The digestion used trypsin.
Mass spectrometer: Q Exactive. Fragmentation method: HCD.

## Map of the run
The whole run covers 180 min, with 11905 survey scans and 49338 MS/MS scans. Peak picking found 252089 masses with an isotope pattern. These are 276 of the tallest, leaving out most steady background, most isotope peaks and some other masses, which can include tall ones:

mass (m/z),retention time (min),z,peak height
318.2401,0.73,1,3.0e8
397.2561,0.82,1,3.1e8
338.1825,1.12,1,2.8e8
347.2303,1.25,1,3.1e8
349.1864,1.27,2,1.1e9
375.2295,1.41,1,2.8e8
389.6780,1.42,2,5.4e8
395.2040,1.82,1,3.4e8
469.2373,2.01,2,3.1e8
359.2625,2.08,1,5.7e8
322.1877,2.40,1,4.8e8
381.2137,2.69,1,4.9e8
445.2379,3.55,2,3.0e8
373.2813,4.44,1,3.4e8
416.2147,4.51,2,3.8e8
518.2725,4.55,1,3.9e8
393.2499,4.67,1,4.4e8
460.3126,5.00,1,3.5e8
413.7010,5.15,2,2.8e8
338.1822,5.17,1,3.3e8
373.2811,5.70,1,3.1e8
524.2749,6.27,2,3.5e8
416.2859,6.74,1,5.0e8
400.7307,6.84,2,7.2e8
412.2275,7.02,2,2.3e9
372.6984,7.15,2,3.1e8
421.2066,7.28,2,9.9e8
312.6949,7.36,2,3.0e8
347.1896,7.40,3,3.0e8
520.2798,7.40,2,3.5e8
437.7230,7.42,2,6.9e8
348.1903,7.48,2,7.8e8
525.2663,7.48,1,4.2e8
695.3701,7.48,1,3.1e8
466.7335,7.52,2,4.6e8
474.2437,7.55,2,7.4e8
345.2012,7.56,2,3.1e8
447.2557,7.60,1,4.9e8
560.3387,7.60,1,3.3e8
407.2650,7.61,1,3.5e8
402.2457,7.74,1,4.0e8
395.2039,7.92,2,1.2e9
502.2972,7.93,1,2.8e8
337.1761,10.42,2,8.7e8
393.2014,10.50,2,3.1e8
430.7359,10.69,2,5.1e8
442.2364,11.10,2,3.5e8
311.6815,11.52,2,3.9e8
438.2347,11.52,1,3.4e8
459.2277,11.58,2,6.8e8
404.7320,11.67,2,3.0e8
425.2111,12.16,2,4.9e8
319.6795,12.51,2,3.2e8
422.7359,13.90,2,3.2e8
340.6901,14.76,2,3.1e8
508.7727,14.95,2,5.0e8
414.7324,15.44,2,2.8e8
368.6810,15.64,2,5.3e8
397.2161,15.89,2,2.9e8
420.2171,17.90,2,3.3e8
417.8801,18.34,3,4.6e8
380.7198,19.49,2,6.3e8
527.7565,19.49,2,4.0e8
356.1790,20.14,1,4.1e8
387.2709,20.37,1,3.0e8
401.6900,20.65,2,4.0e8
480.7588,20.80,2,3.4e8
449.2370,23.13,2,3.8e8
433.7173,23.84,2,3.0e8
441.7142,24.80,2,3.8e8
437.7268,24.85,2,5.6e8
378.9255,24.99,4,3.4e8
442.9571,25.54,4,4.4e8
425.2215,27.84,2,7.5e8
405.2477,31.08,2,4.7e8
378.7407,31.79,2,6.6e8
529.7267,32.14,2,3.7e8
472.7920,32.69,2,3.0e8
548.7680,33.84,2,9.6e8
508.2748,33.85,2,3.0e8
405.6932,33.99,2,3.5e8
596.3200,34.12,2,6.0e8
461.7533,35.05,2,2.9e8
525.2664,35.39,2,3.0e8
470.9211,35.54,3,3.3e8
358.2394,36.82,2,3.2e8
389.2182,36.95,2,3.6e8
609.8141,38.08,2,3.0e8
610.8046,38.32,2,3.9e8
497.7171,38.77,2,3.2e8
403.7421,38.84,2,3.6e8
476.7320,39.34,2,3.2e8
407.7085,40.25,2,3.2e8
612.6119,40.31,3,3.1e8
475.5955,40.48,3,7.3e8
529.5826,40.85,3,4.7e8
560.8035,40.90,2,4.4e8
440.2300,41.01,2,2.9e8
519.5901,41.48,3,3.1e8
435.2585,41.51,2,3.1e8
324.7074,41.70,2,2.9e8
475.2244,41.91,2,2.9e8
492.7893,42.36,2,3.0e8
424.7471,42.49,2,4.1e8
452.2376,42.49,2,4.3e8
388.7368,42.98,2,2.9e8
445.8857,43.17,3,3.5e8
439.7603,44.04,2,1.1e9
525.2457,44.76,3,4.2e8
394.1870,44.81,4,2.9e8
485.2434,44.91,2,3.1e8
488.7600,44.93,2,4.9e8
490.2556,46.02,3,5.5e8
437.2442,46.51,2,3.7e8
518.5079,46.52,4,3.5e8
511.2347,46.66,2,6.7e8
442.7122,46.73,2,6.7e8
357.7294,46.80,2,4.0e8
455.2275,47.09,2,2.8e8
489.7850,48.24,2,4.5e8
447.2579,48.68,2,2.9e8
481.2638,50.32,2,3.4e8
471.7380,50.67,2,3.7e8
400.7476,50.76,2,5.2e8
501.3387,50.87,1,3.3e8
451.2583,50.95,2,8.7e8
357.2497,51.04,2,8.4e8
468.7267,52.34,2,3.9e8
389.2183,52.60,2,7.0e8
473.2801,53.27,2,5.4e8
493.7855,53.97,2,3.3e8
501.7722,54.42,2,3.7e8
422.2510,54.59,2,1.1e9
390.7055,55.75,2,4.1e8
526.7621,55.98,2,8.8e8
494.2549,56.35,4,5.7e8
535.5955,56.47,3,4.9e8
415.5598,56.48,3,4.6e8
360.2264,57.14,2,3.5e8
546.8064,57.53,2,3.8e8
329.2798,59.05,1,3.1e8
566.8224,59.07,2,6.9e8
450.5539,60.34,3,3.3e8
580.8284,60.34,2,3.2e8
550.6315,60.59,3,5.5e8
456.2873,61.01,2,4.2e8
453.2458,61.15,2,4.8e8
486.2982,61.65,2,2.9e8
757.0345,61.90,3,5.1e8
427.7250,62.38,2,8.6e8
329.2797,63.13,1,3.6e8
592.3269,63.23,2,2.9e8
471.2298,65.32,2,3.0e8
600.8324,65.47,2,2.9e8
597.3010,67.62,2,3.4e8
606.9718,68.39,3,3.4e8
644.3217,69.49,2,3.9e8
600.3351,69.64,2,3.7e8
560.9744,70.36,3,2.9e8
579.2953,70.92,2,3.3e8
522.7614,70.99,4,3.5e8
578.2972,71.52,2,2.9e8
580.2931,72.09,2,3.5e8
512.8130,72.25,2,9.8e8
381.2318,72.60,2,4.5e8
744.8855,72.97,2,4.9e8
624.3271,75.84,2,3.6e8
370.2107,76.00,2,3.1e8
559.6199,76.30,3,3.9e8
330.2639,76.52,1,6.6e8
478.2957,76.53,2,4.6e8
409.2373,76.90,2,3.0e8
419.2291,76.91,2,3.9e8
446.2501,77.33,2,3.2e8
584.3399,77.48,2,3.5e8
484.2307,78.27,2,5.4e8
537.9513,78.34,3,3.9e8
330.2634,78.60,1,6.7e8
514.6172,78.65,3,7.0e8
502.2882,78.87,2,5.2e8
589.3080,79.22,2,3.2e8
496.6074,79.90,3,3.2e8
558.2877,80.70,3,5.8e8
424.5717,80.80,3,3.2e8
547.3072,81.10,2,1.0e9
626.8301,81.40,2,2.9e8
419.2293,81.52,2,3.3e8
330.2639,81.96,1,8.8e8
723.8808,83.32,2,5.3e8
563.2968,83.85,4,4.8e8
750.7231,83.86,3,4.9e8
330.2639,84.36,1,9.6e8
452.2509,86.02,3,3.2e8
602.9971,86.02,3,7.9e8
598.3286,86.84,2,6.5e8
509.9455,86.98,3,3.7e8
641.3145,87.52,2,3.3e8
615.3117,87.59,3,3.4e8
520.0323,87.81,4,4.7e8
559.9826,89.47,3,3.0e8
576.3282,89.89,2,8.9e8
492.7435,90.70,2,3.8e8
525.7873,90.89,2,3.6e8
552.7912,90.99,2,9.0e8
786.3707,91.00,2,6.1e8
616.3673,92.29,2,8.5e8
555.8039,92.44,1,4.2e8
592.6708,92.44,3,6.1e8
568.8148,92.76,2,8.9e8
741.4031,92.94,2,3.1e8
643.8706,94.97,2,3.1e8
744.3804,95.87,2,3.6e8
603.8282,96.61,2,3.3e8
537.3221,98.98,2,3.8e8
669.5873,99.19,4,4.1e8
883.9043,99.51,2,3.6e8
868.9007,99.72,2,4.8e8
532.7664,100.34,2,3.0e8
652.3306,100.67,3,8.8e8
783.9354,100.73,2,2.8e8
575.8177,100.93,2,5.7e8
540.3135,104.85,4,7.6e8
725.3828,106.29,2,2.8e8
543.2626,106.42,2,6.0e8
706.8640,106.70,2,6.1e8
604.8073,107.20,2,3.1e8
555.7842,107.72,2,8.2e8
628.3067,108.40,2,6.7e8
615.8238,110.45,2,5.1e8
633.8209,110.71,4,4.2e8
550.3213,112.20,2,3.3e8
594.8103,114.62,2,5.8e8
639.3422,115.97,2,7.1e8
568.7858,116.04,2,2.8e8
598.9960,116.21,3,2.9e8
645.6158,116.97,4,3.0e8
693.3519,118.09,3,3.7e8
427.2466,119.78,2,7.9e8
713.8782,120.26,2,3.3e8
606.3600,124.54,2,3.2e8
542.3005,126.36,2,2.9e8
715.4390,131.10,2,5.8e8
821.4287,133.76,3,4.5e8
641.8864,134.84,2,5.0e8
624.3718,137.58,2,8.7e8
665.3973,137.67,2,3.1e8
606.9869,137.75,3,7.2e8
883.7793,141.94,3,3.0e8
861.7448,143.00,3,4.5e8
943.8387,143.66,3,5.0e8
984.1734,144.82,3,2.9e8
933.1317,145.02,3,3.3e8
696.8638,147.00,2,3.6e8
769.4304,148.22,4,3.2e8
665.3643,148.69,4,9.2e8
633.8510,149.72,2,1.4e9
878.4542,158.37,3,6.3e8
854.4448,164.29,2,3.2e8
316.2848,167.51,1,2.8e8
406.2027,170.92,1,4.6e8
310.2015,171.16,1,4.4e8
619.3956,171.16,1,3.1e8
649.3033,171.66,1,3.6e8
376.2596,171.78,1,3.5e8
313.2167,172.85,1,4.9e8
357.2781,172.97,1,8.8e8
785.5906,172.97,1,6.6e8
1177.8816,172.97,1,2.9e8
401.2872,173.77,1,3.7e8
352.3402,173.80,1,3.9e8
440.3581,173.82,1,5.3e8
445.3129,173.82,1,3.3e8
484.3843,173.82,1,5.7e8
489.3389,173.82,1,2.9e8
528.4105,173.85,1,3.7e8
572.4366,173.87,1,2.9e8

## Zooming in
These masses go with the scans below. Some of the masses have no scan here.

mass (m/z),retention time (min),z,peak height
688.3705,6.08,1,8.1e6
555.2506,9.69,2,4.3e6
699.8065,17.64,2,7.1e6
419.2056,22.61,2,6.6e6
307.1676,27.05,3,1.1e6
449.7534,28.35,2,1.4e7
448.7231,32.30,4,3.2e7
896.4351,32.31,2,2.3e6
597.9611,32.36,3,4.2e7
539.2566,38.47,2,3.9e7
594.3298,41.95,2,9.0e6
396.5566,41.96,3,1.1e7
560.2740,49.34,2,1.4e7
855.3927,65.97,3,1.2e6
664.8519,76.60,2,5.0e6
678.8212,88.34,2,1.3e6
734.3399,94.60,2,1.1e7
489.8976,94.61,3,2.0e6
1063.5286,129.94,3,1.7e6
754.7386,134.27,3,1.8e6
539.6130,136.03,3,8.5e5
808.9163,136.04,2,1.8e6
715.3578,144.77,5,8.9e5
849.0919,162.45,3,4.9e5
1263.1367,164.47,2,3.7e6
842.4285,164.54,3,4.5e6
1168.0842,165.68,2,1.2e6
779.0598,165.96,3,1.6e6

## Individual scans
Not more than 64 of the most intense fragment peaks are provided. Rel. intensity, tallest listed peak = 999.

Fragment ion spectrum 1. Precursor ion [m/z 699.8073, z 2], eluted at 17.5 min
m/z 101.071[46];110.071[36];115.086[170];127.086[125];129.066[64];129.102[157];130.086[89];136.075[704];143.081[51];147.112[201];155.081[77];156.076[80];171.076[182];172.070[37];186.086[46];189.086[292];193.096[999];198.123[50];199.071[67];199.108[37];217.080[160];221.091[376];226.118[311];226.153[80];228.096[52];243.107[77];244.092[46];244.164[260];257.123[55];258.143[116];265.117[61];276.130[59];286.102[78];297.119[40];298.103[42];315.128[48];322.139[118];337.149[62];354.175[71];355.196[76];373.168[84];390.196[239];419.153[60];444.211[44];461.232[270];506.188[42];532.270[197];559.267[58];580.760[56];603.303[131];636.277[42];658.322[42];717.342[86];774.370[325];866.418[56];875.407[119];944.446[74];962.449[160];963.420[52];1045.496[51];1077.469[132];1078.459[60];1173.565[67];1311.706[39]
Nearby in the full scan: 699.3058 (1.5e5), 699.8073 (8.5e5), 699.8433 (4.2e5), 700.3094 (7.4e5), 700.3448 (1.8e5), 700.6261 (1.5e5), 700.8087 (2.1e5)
Proposed peptides:
  GYTDSTGNAAANEK - 99%
Peak annotations: 147.112 y1, 390.196 y3, 461.232 y4, 532.270 y5, 603.303 y6, 717.342 y7, 774.370 y8, 875.407 y9, 962.449 y10, 1077.469 y11, 221.091 b2, 322.139 b3, 129.102 y1-H2O, 130.086 y1-NH3, 258.143 y2-H2O, 373.168 y3-NH3, 444.211 y4-NH3, 944.446 y10-H2O, 580.760 y12-H2O++, 419.153 b4-H2O, 506.188 b5-H2O, 193.096 a2, 115.086 internal AA-CO, 143.081 internal AA, 171.076 internal ST-H2O, 172.070 internal GN, 186.086 internal NA, 189.086 internal ST, 199.071 internal TD-H2O, 217.080 internal TD, 243.107 internal GNA, 244.092 internal NE, 257.123 internal NAA, 265.117 internal YT, 297.119 internal ANE-H2O, 315.128 internal ANE, 136.075 Imm-Y

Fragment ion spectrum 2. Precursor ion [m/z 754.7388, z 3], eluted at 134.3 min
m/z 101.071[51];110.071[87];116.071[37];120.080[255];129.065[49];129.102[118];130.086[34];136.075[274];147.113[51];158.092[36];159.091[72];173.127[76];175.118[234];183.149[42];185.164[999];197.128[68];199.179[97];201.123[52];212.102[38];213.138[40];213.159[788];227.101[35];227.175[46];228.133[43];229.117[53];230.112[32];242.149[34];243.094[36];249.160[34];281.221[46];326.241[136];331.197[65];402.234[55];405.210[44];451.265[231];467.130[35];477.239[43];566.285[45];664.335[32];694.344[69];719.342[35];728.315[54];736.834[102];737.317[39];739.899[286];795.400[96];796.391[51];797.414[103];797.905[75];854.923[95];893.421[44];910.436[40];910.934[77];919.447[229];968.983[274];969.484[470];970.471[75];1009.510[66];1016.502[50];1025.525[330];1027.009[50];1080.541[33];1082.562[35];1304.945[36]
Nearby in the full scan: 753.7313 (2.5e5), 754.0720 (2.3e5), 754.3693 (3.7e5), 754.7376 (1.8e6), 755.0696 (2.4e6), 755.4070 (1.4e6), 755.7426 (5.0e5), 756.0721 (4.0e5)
Proposed peptides:
  VLIVEDDERLATLTQDYLR - 99%
Peak annotations: 175.118 y1, 451.265 y3, 566.285 y4, 694.344 y5, 795.400 y6, 739.899 y12++, 797.414 y13++, 854.923 y14++, 919.447 y15++, 968.983 y16++, 1025.525 y17++, 213.159 b2, 326.241 b3, 158.092 y1-NH3, 910.436 y15-H2O++, 910.934 y15-NH3++, 1016.502 y17-H2O++, 185.164 a2, 199.179 internal LI-CO, 201.123 internal VE-CO, 212.102 internal TQ-H2O, 227.175 internal LI, 229.117 internal VE, 230.112 internal TQ, 101.071 Imm-Q, 136.075 Imm-Y, 969.484 y16++ M+1

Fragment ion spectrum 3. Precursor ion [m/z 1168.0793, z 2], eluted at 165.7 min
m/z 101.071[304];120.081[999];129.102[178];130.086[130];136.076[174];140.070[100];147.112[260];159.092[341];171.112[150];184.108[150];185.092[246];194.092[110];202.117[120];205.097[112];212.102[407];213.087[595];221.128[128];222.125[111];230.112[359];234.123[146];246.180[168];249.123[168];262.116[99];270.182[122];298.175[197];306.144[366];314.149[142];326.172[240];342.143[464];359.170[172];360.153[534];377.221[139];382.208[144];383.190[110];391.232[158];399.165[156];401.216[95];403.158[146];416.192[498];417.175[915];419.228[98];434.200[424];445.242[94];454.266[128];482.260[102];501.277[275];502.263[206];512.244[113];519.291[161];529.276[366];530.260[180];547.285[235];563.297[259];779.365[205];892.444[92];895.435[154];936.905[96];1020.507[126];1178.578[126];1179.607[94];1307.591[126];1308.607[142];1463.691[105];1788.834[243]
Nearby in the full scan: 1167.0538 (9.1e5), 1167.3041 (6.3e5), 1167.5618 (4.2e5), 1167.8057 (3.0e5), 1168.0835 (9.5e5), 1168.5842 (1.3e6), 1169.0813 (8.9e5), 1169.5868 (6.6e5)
Proposed peptides:
  QTFGLPDLGVESAQISEWMVK - 99%
Peak annotations: 147.112 y1, 246.180 y2, 377.221 y3, 563.297 y4, 779.365 y6, 892.444 y7, 1020.507 y8, 1178.578 y10, 1463.691 y13, 230.112 b2, 434.200 b4, 547.285 b5, 129.102 y1-H2O, 130.086 y1-NH3, 212.102 b2-H2O, 213.087 b2-NH3, 359.170 b3-H2O, 360.153 b3-NH3, 416.192 b4-H2O, 417.175 b4-NH3, 529.276 b5-H2O, 530.260 b5-NH3, 101.071 a1, 202.117 a2, 519.291 a5, 171.112 internal GL, 205.097 internal FG, 221.128 internal TF-CO, 249.123 internal TF, 270.182 internal LGV, 306.144 internal TFG, 383.190 internal GLPD, 403.158 internal SEW, 419.228 internal TFGL, 482.260 internal PDLGV, 120.081 Imm-F, 159.092 Imm-W

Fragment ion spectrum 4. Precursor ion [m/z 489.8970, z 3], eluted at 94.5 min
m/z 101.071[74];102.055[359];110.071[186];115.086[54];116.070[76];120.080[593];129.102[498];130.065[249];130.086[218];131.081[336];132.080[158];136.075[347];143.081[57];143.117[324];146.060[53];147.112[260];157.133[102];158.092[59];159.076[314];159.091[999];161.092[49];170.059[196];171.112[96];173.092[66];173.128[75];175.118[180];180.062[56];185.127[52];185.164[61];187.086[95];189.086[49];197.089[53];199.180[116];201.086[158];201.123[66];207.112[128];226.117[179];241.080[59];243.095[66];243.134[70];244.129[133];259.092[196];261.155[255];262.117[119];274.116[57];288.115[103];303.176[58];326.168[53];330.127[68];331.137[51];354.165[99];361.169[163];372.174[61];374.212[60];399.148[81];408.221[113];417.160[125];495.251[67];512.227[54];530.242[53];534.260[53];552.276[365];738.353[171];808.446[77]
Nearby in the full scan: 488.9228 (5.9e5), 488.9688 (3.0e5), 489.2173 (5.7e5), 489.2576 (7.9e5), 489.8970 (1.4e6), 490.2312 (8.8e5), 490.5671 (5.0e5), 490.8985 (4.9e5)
Proposed peptides:
  SAEELAEWGSFNK - 99%
Peak annotations: 147.112 y1, 261.155 y2, 131.081 y2++, 408.221 y3, 495.251 y4, 552.276 y5, 738.353 y6, 159.076 b2, 288.115 b3, 417.160 b4, 530.242 b5, 129.102 y1-H2O, 130.086 y1-NH3, 244.129 y2-NH3, 534.260 y5-H2O, 361.169 y6-NH3++, 399.148 b4-H2O, 157.133 internal LA-CO, 173.092 internal AE-CO, 185.127 internal LA, 201.086 internal AE, 241.080 internal EE-H2O, 243.134 internal EL, 259.092 internal EE, 262.117 internal FN, 330.127 internal AEE, 331.137 internal WGS, 354.165 internal EEL-H2O, 372.174 internal EEL, 102.055 Imm-E, 120.080 Imm-F, 159.091 Imm-W

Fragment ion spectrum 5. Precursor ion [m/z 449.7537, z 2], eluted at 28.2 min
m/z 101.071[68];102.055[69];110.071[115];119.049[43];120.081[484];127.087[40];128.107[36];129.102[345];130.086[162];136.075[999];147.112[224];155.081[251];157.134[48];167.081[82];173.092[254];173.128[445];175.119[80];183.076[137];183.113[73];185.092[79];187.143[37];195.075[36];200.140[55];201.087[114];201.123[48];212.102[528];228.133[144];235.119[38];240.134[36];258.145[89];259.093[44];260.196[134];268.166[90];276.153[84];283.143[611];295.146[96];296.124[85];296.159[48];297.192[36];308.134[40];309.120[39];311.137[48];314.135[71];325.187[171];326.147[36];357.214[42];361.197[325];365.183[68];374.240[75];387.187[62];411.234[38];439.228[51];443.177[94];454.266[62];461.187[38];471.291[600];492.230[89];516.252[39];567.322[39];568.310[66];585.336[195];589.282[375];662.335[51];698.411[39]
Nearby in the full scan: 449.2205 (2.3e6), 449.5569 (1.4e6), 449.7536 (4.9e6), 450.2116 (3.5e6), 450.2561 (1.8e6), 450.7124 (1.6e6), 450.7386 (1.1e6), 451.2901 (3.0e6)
Proposed peptides:
  EAINPNIK - 98%
Peak annotations: 147.112 y1, 260.196 y2, 374.240 y3, 471.291 y4, 585.336 y5, 698.411 y6, 201.087 b2, 129.102 y1-H2O, 130.086 y1-NH3, 357.214 y3-NH3, 454.266 y4-NH3, 568.310 y5-NH3, 183.076 b2-H2O, 296.159 b3-H2O, 102.055 a1, 173.092 a2, 325.187 internal INP, 326.147 internal NPN, 439.228 internal INPN

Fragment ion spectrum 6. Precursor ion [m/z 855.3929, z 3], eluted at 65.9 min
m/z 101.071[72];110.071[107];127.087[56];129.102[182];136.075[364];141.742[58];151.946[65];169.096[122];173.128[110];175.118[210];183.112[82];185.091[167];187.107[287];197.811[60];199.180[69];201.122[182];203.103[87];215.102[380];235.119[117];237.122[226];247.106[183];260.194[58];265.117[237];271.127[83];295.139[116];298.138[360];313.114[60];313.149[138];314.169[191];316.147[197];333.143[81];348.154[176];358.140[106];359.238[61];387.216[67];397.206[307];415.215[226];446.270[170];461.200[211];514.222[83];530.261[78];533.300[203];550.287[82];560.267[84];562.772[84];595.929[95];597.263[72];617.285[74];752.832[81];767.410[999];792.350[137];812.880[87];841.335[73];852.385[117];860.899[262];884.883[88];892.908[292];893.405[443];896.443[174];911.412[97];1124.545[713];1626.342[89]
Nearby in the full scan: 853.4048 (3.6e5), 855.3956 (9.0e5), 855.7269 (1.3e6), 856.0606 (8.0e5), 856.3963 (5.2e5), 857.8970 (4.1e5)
Proposed peptides:
  VDVTYTTPSQSNM[+15.9949]PMEPHSSLAR - 99%
Peak annotations: 175.118 y1, 359.238 y3, 446.270 y4, 533.300 y5, 767.410 y7, 896.443 y8, 1124.545 y10, 562.772 y10++, 892.908 y16++, 215.102 b2, 314.169 b3, 415.215 b4, 792.350 y14-NH3++, 860.899 y16-CH4SO++, 397.206 b4-H2O, 560.267 b5-H2O, 187.107 a2, 173.128 internal VT-CO, 183.112 internal VT-H2O, 185.091 internal PS, 201.122 internal VT, 203.103 internal TT, 235.119 internal PH, 237.122 internal TY-CO, 247.106 internal TY-H2O, 265.117 internal TY, 295.139 internal PSQ-H2O, 298.138 internal DVT-H2O, 313.149 internal PSQ, 316.147 internal DVT, 358.140 internal PME, 514.222 internal PSQSN, 101.071 Imm-Q, 110.071 Imm-H, 136.075 Imm-Y, 893.405 y16++ M+1

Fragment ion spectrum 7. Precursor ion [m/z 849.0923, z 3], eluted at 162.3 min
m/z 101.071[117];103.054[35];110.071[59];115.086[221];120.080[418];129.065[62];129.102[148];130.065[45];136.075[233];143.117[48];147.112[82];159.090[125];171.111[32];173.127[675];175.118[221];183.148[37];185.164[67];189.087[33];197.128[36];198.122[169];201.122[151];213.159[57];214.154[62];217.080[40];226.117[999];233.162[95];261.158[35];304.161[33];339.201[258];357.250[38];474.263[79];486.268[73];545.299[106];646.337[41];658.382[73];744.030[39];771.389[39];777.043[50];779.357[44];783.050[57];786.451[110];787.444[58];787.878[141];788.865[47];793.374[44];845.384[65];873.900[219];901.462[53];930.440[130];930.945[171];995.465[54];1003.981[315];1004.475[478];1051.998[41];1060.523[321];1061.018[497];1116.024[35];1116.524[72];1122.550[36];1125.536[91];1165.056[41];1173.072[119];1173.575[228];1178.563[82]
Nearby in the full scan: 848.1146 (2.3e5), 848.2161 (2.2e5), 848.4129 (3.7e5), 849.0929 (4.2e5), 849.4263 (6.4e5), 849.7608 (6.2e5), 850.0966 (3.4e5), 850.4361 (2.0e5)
Proposed peptides:
  TVPQIFIGDNFIGGYDQLAGLER with a sodium ion in place of a proton (+21.982 Da) (unlocalised) - 90%
Peak annotations: 175.118 y1, 304.161 y2, 474.263 y4, 545.299 y5, 658.382 y6, 786.451 y7, 901.462 y8, 1178.563 y11, 646.337 y12++, 845.384 y15++, 873.900 y16++, 930.440 y17++, 1003.981 y18++, 1060.523 y19++, 1173.072 y21++, 201.122 b2, 995.465 y18-NH3++, 1051.998 y19-NH3++, 1116.024 y20-NH3++, 173.127 a2, 129.065 internal AG, 143.117 internal IG-CO, 171.111 internal IG, 197.128 internal VP, 198.122 internal PQ-CO, 226.117 internal PQ, 233.162 internal IF-CO, 261.158 internal IF, 339.201 internal PQI, 486.268 internal PQIF, 101.071 Imm-Q, 120.080 Imm-F, 136.075 Imm-Y, 930.945 y17++ M+1, 1004.475 y18++ M+1, 1061.018 y19++ M+1, 1116.524 y20-NH3++ M+1, 1173.575 y21++ M+1

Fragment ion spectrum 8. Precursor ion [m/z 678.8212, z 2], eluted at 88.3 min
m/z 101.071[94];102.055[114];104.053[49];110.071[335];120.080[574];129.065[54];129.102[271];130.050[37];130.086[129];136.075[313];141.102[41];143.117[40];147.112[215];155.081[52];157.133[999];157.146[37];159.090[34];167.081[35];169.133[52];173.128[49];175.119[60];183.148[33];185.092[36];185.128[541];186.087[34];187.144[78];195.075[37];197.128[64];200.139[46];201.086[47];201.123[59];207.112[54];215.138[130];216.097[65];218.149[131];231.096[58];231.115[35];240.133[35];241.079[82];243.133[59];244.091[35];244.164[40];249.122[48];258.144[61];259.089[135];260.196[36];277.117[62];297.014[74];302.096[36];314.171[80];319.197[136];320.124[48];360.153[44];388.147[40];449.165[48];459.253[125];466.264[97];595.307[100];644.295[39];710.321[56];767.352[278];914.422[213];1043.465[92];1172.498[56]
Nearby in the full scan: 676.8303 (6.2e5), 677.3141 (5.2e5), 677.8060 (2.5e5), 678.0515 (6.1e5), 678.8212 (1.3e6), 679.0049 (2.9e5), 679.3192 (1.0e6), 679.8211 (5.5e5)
Proposed peptides:
  ALEEFGDEFTAK - 99%
Peak annotations: 147.112 y1, 218.149 y2, 319.197 y3, 466.264 y4, 595.307 y5, 767.352 y7, 914.422 y8, 1043.465 y9, 1172.498 y10, 185.128 b2, 314.171 b3, 129.102 y1-H2O, 130.086 y1-NH3, 200.139 y2-H2O, 201.123 y2-NH3, 157.133 a2, 215.138 internal LE-CO, 231.096 internal EE-CO, 241.079 internal EE-H2O, 243.133 internal LE, 249.122 internal FT, 259.089 internal EE, 277.117 internal EF, 302.096 internal GDE, 320.124 internal FGD, 449.165 internal EFGD, 102.055 Imm-E, 120.080 Imm-F

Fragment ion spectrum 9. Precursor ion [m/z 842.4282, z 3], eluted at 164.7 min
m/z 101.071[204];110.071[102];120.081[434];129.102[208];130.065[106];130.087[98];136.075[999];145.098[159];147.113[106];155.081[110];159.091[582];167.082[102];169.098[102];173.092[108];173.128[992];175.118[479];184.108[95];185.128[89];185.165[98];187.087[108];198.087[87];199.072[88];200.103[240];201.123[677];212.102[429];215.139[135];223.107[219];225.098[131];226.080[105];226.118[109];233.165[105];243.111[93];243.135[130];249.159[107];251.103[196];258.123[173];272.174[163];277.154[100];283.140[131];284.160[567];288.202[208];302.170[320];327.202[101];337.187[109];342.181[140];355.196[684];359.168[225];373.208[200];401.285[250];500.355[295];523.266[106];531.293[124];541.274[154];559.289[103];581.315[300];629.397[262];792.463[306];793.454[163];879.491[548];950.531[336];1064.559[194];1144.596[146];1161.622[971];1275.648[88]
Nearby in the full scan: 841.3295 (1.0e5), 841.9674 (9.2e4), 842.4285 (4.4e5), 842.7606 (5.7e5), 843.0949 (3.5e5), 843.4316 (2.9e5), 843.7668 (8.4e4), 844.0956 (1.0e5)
Proposed peptides:
  SLTAWIESYAQNPNASYEVLLR - 99%
Peak annotations: 175.118 y1, 288.202 y2, 401.285 y3, 500.355 y4, 629.397 y5, 792.463 y6, 879.491 y7, 950.531 y8, 1064.559 y9, 1161.622 y10, 581.315 y10++, 201.123 b2, 302.170 b3, 373.208 b4, 559.289 b5, 1144.596 y10-NH3, 284.160 b3-H2O, 355.196 b4-H2O, 541.274 b5-H2O, 173.128 a2, 531.293 a5, 145.098 internal TA-CO, 155.081 internal TA-H2O, 173.092 internal TA, 184.108 internal NP-CO, 200.103 internal AQ, 212.102 internal NP, 215.139 internal LT, 223.107 internal SY-CO, 243.135 internal IE, 251.103 internal SY, 258.123 internal AW, 283.140 internal PNA, 359.168 internal TAW, 101.071 Imm-Q, 136.075 Imm-Y, 159.091 Imm-W

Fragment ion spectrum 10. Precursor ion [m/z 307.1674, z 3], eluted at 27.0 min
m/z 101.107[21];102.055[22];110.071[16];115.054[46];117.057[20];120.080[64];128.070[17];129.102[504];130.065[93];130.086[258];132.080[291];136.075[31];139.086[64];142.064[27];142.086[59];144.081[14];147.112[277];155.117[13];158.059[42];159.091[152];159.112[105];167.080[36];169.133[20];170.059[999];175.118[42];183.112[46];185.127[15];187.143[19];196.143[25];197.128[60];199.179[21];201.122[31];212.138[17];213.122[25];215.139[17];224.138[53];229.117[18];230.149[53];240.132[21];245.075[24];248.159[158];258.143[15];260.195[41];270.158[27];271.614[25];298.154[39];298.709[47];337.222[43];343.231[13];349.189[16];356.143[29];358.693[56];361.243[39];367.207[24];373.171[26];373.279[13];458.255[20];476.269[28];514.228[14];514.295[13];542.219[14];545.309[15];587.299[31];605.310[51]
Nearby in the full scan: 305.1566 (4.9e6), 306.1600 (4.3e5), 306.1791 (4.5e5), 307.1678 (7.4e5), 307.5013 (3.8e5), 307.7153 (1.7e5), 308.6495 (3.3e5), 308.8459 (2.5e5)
Proposed peptides:
  KWETDLK - 70%
  something else - 30%
Peak annotations: 147.112 y1, 260.195 y2, 476.269 y4, 605.310 y5, 129.102 y1-H2O, 130.086 y1-NH3, 458.255 y4-H2O, 587.299 y5-H2O, 298.154 b2-NH3, 101.107 a1, 102.055 Imm-E, 159.091 Imm-W

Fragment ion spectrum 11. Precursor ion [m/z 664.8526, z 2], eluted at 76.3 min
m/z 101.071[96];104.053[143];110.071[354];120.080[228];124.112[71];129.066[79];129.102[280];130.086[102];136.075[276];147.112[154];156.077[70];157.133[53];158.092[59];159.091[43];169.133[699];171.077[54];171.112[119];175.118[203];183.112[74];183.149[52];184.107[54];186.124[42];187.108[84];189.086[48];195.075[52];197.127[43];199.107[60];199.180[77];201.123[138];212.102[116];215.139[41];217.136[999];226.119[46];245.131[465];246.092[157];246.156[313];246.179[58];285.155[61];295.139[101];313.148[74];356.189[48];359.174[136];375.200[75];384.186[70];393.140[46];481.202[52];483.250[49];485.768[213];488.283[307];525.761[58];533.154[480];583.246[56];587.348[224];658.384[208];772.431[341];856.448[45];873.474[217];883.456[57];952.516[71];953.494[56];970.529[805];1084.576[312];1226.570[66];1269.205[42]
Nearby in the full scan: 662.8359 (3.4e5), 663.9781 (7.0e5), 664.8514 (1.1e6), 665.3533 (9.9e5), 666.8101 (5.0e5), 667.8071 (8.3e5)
Proposed peptides:
  IMNPTNAVLEAR - 99%
Peak annotations: 175.118 y1, 246.156 y2, 375.200 y3, 488.283 y4, 587.348 y5, 658.384 y6, 772.431 y7, 873.474 y8, 970.529 y9, 485.768 y9++, 1084.576 y10, 245.131 b2, 359.174 b3, 158.092 y1-NH3, 856.448 y8-NH3, 952.516 y9-H2O, 953.494 y9-NH3, 217.136 a2, 171.112 internal AV, 184.107 internal NP-CO, 199.107 internal PT, 212.102 internal NP, 246.092 internal MN, 285.155 internal NAV, 295.139 internal NPT-H2O, 313.148 internal NPT, 384.186 internal PTNA, 104.053 Imm-M

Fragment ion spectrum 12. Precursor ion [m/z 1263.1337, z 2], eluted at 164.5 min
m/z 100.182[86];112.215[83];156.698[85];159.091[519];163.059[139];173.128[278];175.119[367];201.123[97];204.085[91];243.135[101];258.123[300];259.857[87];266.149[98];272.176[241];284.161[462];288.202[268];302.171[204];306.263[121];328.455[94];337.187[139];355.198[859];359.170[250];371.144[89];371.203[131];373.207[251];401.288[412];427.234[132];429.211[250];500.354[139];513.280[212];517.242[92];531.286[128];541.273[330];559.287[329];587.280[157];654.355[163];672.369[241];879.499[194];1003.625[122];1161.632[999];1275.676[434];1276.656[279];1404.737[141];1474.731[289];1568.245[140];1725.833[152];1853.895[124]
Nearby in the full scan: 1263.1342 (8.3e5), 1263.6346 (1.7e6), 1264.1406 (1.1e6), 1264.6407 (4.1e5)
The same neutral mass as scan 9, at another charge and at about the same time. Recurring here: scan 9's b4, b5, y1, y2, y3, y4, y7 and y10.
Proposed peptides:
  SLTAWIESYAQNPNASYEVLLR - 99%
Peak annotations: 175.119 y1, 288.202 y2, 401.288 y3, 500.354 y4, 879.499 y7, 1161.632 y10, 1275.676 y11, 1853.895 y16, 201.123 b2, 302.171 b3, 373.207 b4, 559.287 b5, 672.369 b6, 284.161 b3-H2O, 355.198 b4-H2O, 541.273 b5-H2O, 654.355 b6-H2O, 173.128 a2, 243.135 internal IE, 258.123 internal AW, 359.170 internal TAW, 429.211 internal WIE, 159.091 Imm-W

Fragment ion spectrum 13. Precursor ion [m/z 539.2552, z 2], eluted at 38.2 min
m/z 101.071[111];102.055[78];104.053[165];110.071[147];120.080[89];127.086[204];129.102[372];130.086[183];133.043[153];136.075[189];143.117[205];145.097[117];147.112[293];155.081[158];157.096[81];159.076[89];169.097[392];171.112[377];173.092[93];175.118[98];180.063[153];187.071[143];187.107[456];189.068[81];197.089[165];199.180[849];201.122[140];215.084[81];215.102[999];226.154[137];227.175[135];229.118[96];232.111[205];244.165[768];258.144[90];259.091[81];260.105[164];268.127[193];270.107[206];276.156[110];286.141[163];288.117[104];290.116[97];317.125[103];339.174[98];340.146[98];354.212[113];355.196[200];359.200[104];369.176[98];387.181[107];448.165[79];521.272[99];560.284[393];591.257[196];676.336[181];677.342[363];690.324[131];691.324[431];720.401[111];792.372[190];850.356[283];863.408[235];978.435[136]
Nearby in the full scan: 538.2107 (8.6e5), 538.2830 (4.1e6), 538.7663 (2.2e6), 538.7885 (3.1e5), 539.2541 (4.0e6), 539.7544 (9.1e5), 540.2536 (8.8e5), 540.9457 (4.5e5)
Proposed peptides:
  VDATMGMQPK - 99%
Peak annotations: 147.112 y1, 244.165 y2, 560.284 y5, 691.324 y6, 792.372 y7, 863.408 y8, 978.435 y9, 215.102 b2, 286.141 b3, 129.102 y1-H2O, 130.086 y1-NH3, 226.154 y2-H2O, 354.212 y3-H2O, 355.196 y3-NH3, 197.089 b2-H2O, 268.127 b3-H2O, 369.176 b4-H2O, 187.107 a2, 258.144 a3, 145.097 internal AT-CO, 155.081 internal AT-H2O, 159.076 internal DA-CO, 173.092 internal AT, 187.071 internal DA, 189.068 internal MG, 232.111 internal MQ-CO, 260.105 internal MQ, 270.107 internal DAT-H2O, 288.117 internal DAT, 290.116 internal TMG, 317.125 internal GMQ, 448.165 internal MGMQ, 101.071 Imm-Q, 104.053 Imm-M

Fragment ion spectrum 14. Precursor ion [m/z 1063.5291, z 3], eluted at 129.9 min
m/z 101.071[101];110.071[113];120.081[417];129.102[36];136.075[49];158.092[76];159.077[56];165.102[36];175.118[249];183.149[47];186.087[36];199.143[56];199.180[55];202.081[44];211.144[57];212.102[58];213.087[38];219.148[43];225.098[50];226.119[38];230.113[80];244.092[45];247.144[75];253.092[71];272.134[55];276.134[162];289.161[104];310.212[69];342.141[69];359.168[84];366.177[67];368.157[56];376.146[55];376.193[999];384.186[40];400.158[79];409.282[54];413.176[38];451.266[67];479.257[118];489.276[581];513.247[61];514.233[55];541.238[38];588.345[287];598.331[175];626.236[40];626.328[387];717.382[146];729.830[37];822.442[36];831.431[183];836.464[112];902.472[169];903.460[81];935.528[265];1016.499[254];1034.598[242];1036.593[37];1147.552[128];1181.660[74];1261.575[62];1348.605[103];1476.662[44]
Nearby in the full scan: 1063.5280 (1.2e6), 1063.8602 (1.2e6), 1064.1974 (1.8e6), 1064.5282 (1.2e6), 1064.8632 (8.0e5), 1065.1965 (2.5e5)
Proposed peptides:
  LIDHFPLVVFQTGSGTQSNMNANEVISNR - 99%
Peak annotations: 175.118 y1, 289.161 y2, 376.193 y3, 489.276 y4, 588.345 y5, 717.382 y6, 831.431 y7, 902.472 y8, 1016.499 y9, 1147.552 y10, 1261.575 y11, 1348.605 y12, 1476.662 y13, 479.257 b4, 626.328 b5, 836.464 b7, 935.528 b8, 1034.598 b9, 1181.660 b10, 158.092 y1-NH3, 272.134 y2-NH3, 359.168 y3-NH3, 729.830 y13-H2O++, 199.180 a2, 451.266 a4, 598.331 a5, 159.077 internal TG, 183.149 internal PL-CO, 186.087 internal NA, 199.143 internal VV, 202.081 internal SN, 211.144 internal PL, 212.102 internal QT-H2O, 219.148 internal VF-CO, 225.098 internal DH-CO, 230.113 internal QT, 244.092 internal NE, 247.144 internal VF, 253.092 internal DH, 276.134 internal FQ, 310.212 internal PLV, 366.177 internal IDH, 400.158 internal DHF, 513.247 internal IDHF, 101.071 Imm-Q, 110.071 Imm-H, 120.081 Imm-F

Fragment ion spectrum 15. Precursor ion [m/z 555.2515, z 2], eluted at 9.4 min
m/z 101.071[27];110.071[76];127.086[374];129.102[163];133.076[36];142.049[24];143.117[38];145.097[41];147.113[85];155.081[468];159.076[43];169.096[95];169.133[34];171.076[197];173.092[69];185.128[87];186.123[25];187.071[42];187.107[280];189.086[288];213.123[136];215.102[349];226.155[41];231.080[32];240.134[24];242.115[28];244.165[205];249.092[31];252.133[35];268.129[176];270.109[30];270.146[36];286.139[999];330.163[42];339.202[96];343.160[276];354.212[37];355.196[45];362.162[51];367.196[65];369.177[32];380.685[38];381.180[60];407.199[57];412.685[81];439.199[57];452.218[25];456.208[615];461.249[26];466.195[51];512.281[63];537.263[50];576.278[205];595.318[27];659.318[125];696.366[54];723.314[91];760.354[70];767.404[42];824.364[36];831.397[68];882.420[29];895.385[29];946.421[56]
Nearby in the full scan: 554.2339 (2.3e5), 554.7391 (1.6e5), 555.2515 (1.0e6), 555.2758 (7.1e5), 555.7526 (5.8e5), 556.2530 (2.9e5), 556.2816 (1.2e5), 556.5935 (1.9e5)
Compared with scan 13, the neutral mass is about 31.99 Da heavier. Shared peaks include that scan's b2, b3, y1 and y2. Shifted by that mass: scan 13's y6 to 723.314, y7 to 824.364.
Proposed peptides:
  VDATM[+15.9949]GM[+15.9949]QPK - 99%
Peak annotations: 147.113 y1, 244.165 y2, 576.278 y5, 723.314 y6, 362.162 y6++, 824.364 y7, 412.685 y7++, 215.102 b2, 286.139 b3, 129.102 y1-H2O, 226.155 y2-H2O, 354.212 y3-H2O, 355.196 y3-NH3, 512.281 y5-CH4SO, 659.318 y6-CH4SO, 330.163 y6-CH4SO++, 380.685 y7-CH4SO++, 831.397 y8-CH4SO, 439.199 y8-H2O++, 946.421 y9-CH4SO, 268.129 b3-H2O, 369.177 b4-H2O, 187.107 a2, 101.071 Imm-Q

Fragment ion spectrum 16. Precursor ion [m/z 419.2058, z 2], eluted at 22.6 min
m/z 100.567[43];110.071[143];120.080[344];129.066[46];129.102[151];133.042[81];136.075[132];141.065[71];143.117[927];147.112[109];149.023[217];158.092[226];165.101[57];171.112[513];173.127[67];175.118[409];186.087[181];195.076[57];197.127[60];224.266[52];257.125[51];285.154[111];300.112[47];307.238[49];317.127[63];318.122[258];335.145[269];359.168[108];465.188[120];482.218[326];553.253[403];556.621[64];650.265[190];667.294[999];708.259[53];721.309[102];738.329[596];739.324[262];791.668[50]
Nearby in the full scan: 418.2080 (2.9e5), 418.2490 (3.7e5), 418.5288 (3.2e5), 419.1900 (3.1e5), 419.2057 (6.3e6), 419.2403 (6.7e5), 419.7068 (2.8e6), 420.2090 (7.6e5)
Proposed peptides:
  VANAFC[+57.0215]R - 99%
Peak annotations: 175.118 y1, 335.145 y2, 482.218 y3, 553.253 y4, 667.294 y5, 738.329 y6, 171.112 b2, 285.154 b3, 158.092 y1-NH3, 318.122 y2-NH3, 465.188 y3-NH3, 650.265 y5-NH3, 721.309 y6-NH3, 143.117 a2, 186.087 internal AN, 257.125 internal ANA, 120.080 Imm-F, 133.042 Imm-C(cam)

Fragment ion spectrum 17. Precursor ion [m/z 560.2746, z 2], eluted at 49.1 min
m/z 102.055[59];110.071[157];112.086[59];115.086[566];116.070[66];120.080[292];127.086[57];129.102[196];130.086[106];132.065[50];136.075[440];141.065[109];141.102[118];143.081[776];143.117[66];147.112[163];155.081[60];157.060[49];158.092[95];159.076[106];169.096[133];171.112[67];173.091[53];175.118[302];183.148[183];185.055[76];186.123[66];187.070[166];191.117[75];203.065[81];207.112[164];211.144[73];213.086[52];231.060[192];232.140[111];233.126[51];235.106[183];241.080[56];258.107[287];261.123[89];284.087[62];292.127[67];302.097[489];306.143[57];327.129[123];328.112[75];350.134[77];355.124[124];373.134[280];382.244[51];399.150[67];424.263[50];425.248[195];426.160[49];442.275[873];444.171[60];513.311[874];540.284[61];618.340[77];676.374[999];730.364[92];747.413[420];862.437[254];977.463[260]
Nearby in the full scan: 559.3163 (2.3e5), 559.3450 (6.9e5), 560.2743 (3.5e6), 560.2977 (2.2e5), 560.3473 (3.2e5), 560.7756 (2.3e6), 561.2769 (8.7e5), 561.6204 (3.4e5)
Proposed peptides:
  AADDAYAPLGR - 99%
Peak annotations: 175.118 y1, 232.140 y2, 442.275 y4, 513.311 y5, 676.374 y6, 747.413 y7, 862.437 y8, 977.463 y9, 143.081 b2, 258.107 b3, 373.134 b4, 444.171 b5, 158.092 y1-NH3, 424.263 y4-H2O, 425.248 y4-NH3, 355.124 b4-H2O, 426.160 b5-H2O, 115.086 a2, 141.102 internal AP-CO, 143.117 internal LG-CO, 159.076 internal AD-CO, 169.096 internal AP, 171.112 internal LG, 183.148 internal PL-CO, 187.070 internal AD, 203.065 internal DD-CO, 207.112 internal AY-CO, 211.144 internal PL, 231.060 internal DD, 235.106 internal AY, 302.097 internal ADD, 306.143 internal AYA, 350.134 internal DAY, 112.086 Imm-R-NH3, 136.075 Imm-Y

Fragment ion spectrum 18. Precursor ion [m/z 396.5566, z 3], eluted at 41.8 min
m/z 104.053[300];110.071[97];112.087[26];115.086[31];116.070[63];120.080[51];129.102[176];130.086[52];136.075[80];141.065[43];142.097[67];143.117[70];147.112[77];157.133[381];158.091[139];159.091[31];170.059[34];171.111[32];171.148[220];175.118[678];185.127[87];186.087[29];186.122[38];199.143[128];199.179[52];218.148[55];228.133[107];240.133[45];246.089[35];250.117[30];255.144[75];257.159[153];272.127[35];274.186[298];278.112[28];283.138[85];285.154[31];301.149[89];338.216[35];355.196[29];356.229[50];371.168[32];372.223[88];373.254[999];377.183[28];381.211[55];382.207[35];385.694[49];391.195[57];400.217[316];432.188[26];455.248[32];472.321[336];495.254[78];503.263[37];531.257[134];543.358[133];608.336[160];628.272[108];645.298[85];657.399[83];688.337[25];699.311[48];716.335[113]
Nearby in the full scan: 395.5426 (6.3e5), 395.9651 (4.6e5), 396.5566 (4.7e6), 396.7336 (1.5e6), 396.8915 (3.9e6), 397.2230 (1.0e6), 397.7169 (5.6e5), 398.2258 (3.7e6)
Proposed peptides:
  KGDVMNAVVVR - 99%
Peak annotations: 175.118 y1, 274.186 y2, 373.254 y3, 472.321 y4, 543.358 y5, 657.399 y6, 186.122 b2, 301.149 b3, 400.217 b4, 531.257 b5, 645.298 b6, 716.335 b7, 158.091 y1-NH3, 257.159 y2-NH3, 356.229 y3-NH3, 283.138 b3-H2O, 382.207 b4-H2O, 628.272 b6-NH3, 699.311 b7-NH3, 372.223 a4, 503.263 a5, 688.337 a7, 143.117 internal AV-CO, 171.111 internal AV, 171.148 internal VV-CO, 186.087 internal NA, 199.143 internal VV, 246.089 internal MN, 285.154 internal NAV, 104.053 Imm-M, 112.087 Imm-R-NH3

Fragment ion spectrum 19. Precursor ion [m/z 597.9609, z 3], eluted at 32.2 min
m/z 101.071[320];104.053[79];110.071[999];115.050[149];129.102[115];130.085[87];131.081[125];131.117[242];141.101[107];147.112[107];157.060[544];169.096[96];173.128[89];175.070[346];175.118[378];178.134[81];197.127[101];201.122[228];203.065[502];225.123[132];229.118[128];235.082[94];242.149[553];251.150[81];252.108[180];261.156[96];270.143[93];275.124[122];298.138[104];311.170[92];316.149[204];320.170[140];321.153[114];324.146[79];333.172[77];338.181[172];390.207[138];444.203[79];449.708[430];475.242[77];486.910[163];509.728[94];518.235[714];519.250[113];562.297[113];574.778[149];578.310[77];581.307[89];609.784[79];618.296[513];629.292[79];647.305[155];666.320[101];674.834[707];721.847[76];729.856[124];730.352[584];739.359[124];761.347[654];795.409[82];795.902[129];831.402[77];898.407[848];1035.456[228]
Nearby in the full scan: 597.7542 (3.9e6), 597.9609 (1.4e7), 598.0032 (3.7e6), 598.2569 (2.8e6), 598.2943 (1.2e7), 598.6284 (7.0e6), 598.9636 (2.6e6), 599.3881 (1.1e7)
Proposed peptides:
  SDLQLSIHHNEQSQR - 98%
Peak annotations: 175.118 y1, 390.207 y3, 647.305 y5, 761.347 y6, 898.407 y7, 449.708 y7++, 1035.456 y8, 518.235 y8++, 574.778 y9++, 618.296 y10++, 674.834 y11++, 795.409 y13++, 203.065 b2, 316.149 b3, 444.203 b4, 629.292 y5-H2O, 509.728 y8-NH3++, 609.784 y10-NH3++, 666.320 y11-NH3++, 729.856 y12-H2O++, 730.352 y12-NH3++, 298.138 b3-H2O, 175.070 a2, 173.128 internal LS-CO, 201.122 internal LS, 229.118 internal DL, 242.149 internal LQ, 251.150 internal IH, 252.108 internal HN, 275.124 internal HH, 320.170 internal SIH-H2O, 338.181 internal SIH, 475.242 internal SIHH, 101.071 Imm-Q, 110.071 Imm-H

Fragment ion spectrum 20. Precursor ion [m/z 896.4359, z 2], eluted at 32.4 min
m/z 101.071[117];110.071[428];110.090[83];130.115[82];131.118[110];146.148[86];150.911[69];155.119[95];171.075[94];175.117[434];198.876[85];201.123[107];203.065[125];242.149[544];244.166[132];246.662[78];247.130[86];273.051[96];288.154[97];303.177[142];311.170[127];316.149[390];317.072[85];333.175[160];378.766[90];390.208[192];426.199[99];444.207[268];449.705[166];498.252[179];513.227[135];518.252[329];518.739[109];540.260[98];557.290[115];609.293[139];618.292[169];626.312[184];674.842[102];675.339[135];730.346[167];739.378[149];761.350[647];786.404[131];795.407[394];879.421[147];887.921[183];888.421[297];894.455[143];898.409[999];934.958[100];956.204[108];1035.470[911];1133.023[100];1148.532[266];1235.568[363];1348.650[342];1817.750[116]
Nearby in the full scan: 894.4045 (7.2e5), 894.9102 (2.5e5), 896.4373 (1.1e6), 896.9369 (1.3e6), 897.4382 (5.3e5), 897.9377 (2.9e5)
The same neutral mass as scan 19, in a different charge state and at about the same time. Recurring here: scan 19's y3, y6, y7, y7++, y8, y10++, y11++ and y13++.
Proposed peptides:
  SDLQLSIHHNEQSQR - 99%
Peak annotations: 175.117 y1, 303.177 y2, 390.208 y3, 761.350 y6, 898.409 y7, 449.705 y7++, 1035.470 y8, 1235.568 y10, 618.292 y10++, 1348.650 y11, 674.842 y11++, 795.407 y13++, 203.065 b2, 316.149 b3, 444.207 b4, 557.290 b5, 894.455 b8, 609.293 y10-H2O++, 730.346 y12-NH3++, 786.404 y13-H2O++, 426.199 b4-H2O, 540.260 b5-NH3, 626.312 b6-H2O, 288.154 a3, 887.921 parent-NH3++, 201.123 internal LS, 242.149 internal LQ, 101.071 Imm-Q, 110.071 Imm-H, 675.339 y11++ M+1, 888.421 parent-NH3++ M+1

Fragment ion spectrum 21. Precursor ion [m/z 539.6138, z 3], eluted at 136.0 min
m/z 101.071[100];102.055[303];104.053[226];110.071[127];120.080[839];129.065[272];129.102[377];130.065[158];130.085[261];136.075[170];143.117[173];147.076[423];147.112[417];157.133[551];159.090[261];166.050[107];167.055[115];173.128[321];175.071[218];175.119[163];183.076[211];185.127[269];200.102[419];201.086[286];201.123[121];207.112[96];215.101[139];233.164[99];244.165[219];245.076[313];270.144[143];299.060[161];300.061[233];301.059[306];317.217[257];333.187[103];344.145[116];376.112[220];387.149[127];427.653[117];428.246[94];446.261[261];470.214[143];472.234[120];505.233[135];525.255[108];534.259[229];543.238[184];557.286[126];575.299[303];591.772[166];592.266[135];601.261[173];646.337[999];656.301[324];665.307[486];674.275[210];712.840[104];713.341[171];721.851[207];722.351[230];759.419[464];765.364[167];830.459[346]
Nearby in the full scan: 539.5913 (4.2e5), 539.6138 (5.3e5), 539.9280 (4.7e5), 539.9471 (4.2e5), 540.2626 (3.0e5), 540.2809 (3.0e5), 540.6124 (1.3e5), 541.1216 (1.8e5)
Proposed peptides:
  AQVDEMLAIAEEGIK - 99%
Peak annotations: 147.112 y1, 317.217 y3, 446.261 y4, 575.299 y5, 646.337 y6, 759.419 y7, 830.459 y8, 200.102 b2, 543.238 b5, 674.275 b6, 129.102 y1-H2O, 130.085 y1-NH3, 428.246 y4-H2O, 557.286 y5-H2O, 183.076 b2-NH3, 344.145 internal VDE, 376.112 internal DEM, 387.149 internal AEEG, 101.071 Imm-Q, 102.055 Imm-E, 104.053 Imm-M

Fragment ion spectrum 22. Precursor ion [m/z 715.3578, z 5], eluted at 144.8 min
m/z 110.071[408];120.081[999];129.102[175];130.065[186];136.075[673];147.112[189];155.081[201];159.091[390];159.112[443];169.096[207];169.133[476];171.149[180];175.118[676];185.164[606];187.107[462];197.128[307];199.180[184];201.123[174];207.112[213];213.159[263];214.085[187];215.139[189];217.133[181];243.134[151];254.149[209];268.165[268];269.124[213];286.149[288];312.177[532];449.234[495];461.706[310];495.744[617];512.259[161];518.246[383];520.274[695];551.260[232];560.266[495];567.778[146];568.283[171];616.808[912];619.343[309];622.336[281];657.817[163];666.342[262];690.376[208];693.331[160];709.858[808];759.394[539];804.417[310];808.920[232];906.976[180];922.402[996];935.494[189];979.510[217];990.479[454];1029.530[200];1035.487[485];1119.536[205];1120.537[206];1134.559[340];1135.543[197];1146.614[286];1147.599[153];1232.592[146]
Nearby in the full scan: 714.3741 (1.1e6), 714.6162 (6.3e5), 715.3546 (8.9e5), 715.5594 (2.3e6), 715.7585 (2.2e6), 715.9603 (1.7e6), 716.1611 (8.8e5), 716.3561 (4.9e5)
Proposed peptides:
  ERPFYNDLVSFM[+15.9949]TSGPVVVSVLEGENAVAHHR - 99%
Peak annotations: 175.118 y1, 312.177 y2, 449.234 y3, 520.274 y4, 619.343 y5, 690.376 y6, 804.417 y7, 990.479 y9, 495.744 y9++, 1119.536 y10, 560.266 y10++, 1232.592 y11, 616.808 y11++, 666.342 y12++, 709.858 y13++, 759.394 y14++, 808.920 y15++, 906.976 y17++, 935.494 y18++, 1029.530 y20++, 286.149 b2, 693.331 b5, 922.402 b7, 461.706 b7++, 1035.487 b8, 518.246 b8++, 1134.559 b9, 567.778 b9++, 551.260 y10-H2O++, 269.124 b2-NH3, 512.259 b4-H2O, 155.081 internal GP, 159.112 internal VS-CO, 169.096 internal VS-H2O, 169.133 internal PV-CO, 185.164 internal LV-CO, 187.107 internal VS, 197.128 internal PV, 213.159 internal LV, 215.139 internal LE-CO, 243.134 internal LE, 254.149 internal GPV, 110.071 Imm-H, 120.081 Imm-F, 136.075 Imm-Y, 568.283 b9++ M+1, 1120.537 y10 M+1

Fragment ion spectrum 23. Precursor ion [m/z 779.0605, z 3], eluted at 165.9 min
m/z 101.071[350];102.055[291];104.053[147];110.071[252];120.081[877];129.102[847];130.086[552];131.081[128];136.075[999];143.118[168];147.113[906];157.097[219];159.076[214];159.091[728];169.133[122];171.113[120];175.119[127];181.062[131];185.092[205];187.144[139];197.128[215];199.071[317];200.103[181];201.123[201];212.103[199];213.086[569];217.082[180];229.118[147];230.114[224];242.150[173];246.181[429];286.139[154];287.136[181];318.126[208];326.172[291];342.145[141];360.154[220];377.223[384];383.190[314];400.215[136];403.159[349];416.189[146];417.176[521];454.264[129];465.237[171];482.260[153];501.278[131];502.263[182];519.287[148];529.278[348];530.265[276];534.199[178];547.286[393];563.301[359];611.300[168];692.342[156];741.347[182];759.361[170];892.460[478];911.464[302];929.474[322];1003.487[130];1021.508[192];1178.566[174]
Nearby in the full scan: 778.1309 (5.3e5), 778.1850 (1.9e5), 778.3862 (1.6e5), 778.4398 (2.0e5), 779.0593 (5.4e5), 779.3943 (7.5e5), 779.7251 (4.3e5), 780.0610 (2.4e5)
The same neutral mass as scan 3, at another charge and at about the same time. Recurring here: scan 3's b2, b5, y1, y2, y3, y4 and y7.
Proposed peptides:
  QTFGLPDLGVESAQISEWMVK - 99%
Peak annotations: 147.113 y1, 246.181 y2, 377.223 y3, 563.301 y4, 692.342 y5, 892.460 y7, 230.114 b2, 547.286 b5, 759.361 b7, 929.474 b9, 129.102 y1-H2O, 130.086 y1-NH3, 1003.487 y8-NH3, 212.103 b2-H2O, 213.086 b2-NH3, 360.154 b3-NH3, 416.189 b4-H2O, 417.176 b4-NH3, 529.278 b5-H2O, 530.265 b5-NH3, 911.464 b9-H2O, 101.071 a1, 131.081 internal SA-CO, 143.118 internal GL-CO, 157.097 internal GV, 159.076 internal SA, 171.113 internal GL, 199.071 internal ES-H2O, 200.103 internal AQ, 201.123 internal IS, 217.082 internal ES, 229.118 internal DL, 242.150 internal QI, 286.139 internal DLG, 287.136 internal SAQ, 318.126 internal WM, 326.172 internal LPD, 383.190 internal GLPD, 400.215 internal SAQI, 403.159 internal SEW, 482.260 internal PDLGV, 534.199 internal SEWM, 611.300 internal PDLGVE, 102.055 Imm-E, 104.053 Imm-M, 120.081 Imm-F, 159.091 Imm-W

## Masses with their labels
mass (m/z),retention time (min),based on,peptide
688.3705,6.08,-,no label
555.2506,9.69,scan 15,VDATM[+15.9949]GM[+15.9949]QPK
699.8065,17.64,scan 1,GYTDSTGNAAANEK
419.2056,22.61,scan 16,VANAFC[+57.0215]R
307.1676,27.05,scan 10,KWETDLK (uncertain)
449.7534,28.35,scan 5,EAINPNIK
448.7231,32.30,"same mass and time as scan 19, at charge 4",SDLQLSIHHNEQSQR
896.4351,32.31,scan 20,SDLQLSIHHNEQSQR
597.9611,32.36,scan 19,SDLQLSIHHNEQSQR
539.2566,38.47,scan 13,VDATMGMQPK
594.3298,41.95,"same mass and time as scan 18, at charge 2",KGDVMNAVVVR
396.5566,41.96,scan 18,KGDVMNAVVVR
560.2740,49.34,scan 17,AADDAYAPLGR
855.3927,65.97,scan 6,VDVTYTTPSQSNM[+15.9949]PMEPHSSLAR
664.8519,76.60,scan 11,IMNPTNAVLEAR
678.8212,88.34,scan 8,ALEEFGDEFTAK
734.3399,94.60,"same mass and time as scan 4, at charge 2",SAEELAEWGSFNK
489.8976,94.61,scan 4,SAEELAEWGSFNK
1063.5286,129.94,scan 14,LIDHFPLVVFQTGSGTQSNMNANEVISNR
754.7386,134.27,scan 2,VLIVEDDERLATLTQDYLR
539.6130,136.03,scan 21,AQVDEMLAIAEEGIK
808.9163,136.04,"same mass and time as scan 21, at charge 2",AQVDEMLAIAEEGIK
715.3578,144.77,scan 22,ERPFYNDLVSFM[+15.9949]TSGPVVVSVLEGENAVAHHR
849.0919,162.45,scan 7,TVPQIFIGDNFIGGYDQLAGLER with a sodium ion in place of a proton (+21.982 Da) (unlocalised)
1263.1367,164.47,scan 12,SLTAWIESYAQNPNASYEVLLR
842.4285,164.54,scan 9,SLTAWIESYAQNPNASYEVLLR
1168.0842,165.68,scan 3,QTFGLPDLGVESAQISEWMVK
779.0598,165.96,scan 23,QTFGLPDLGVESAQISEWMVK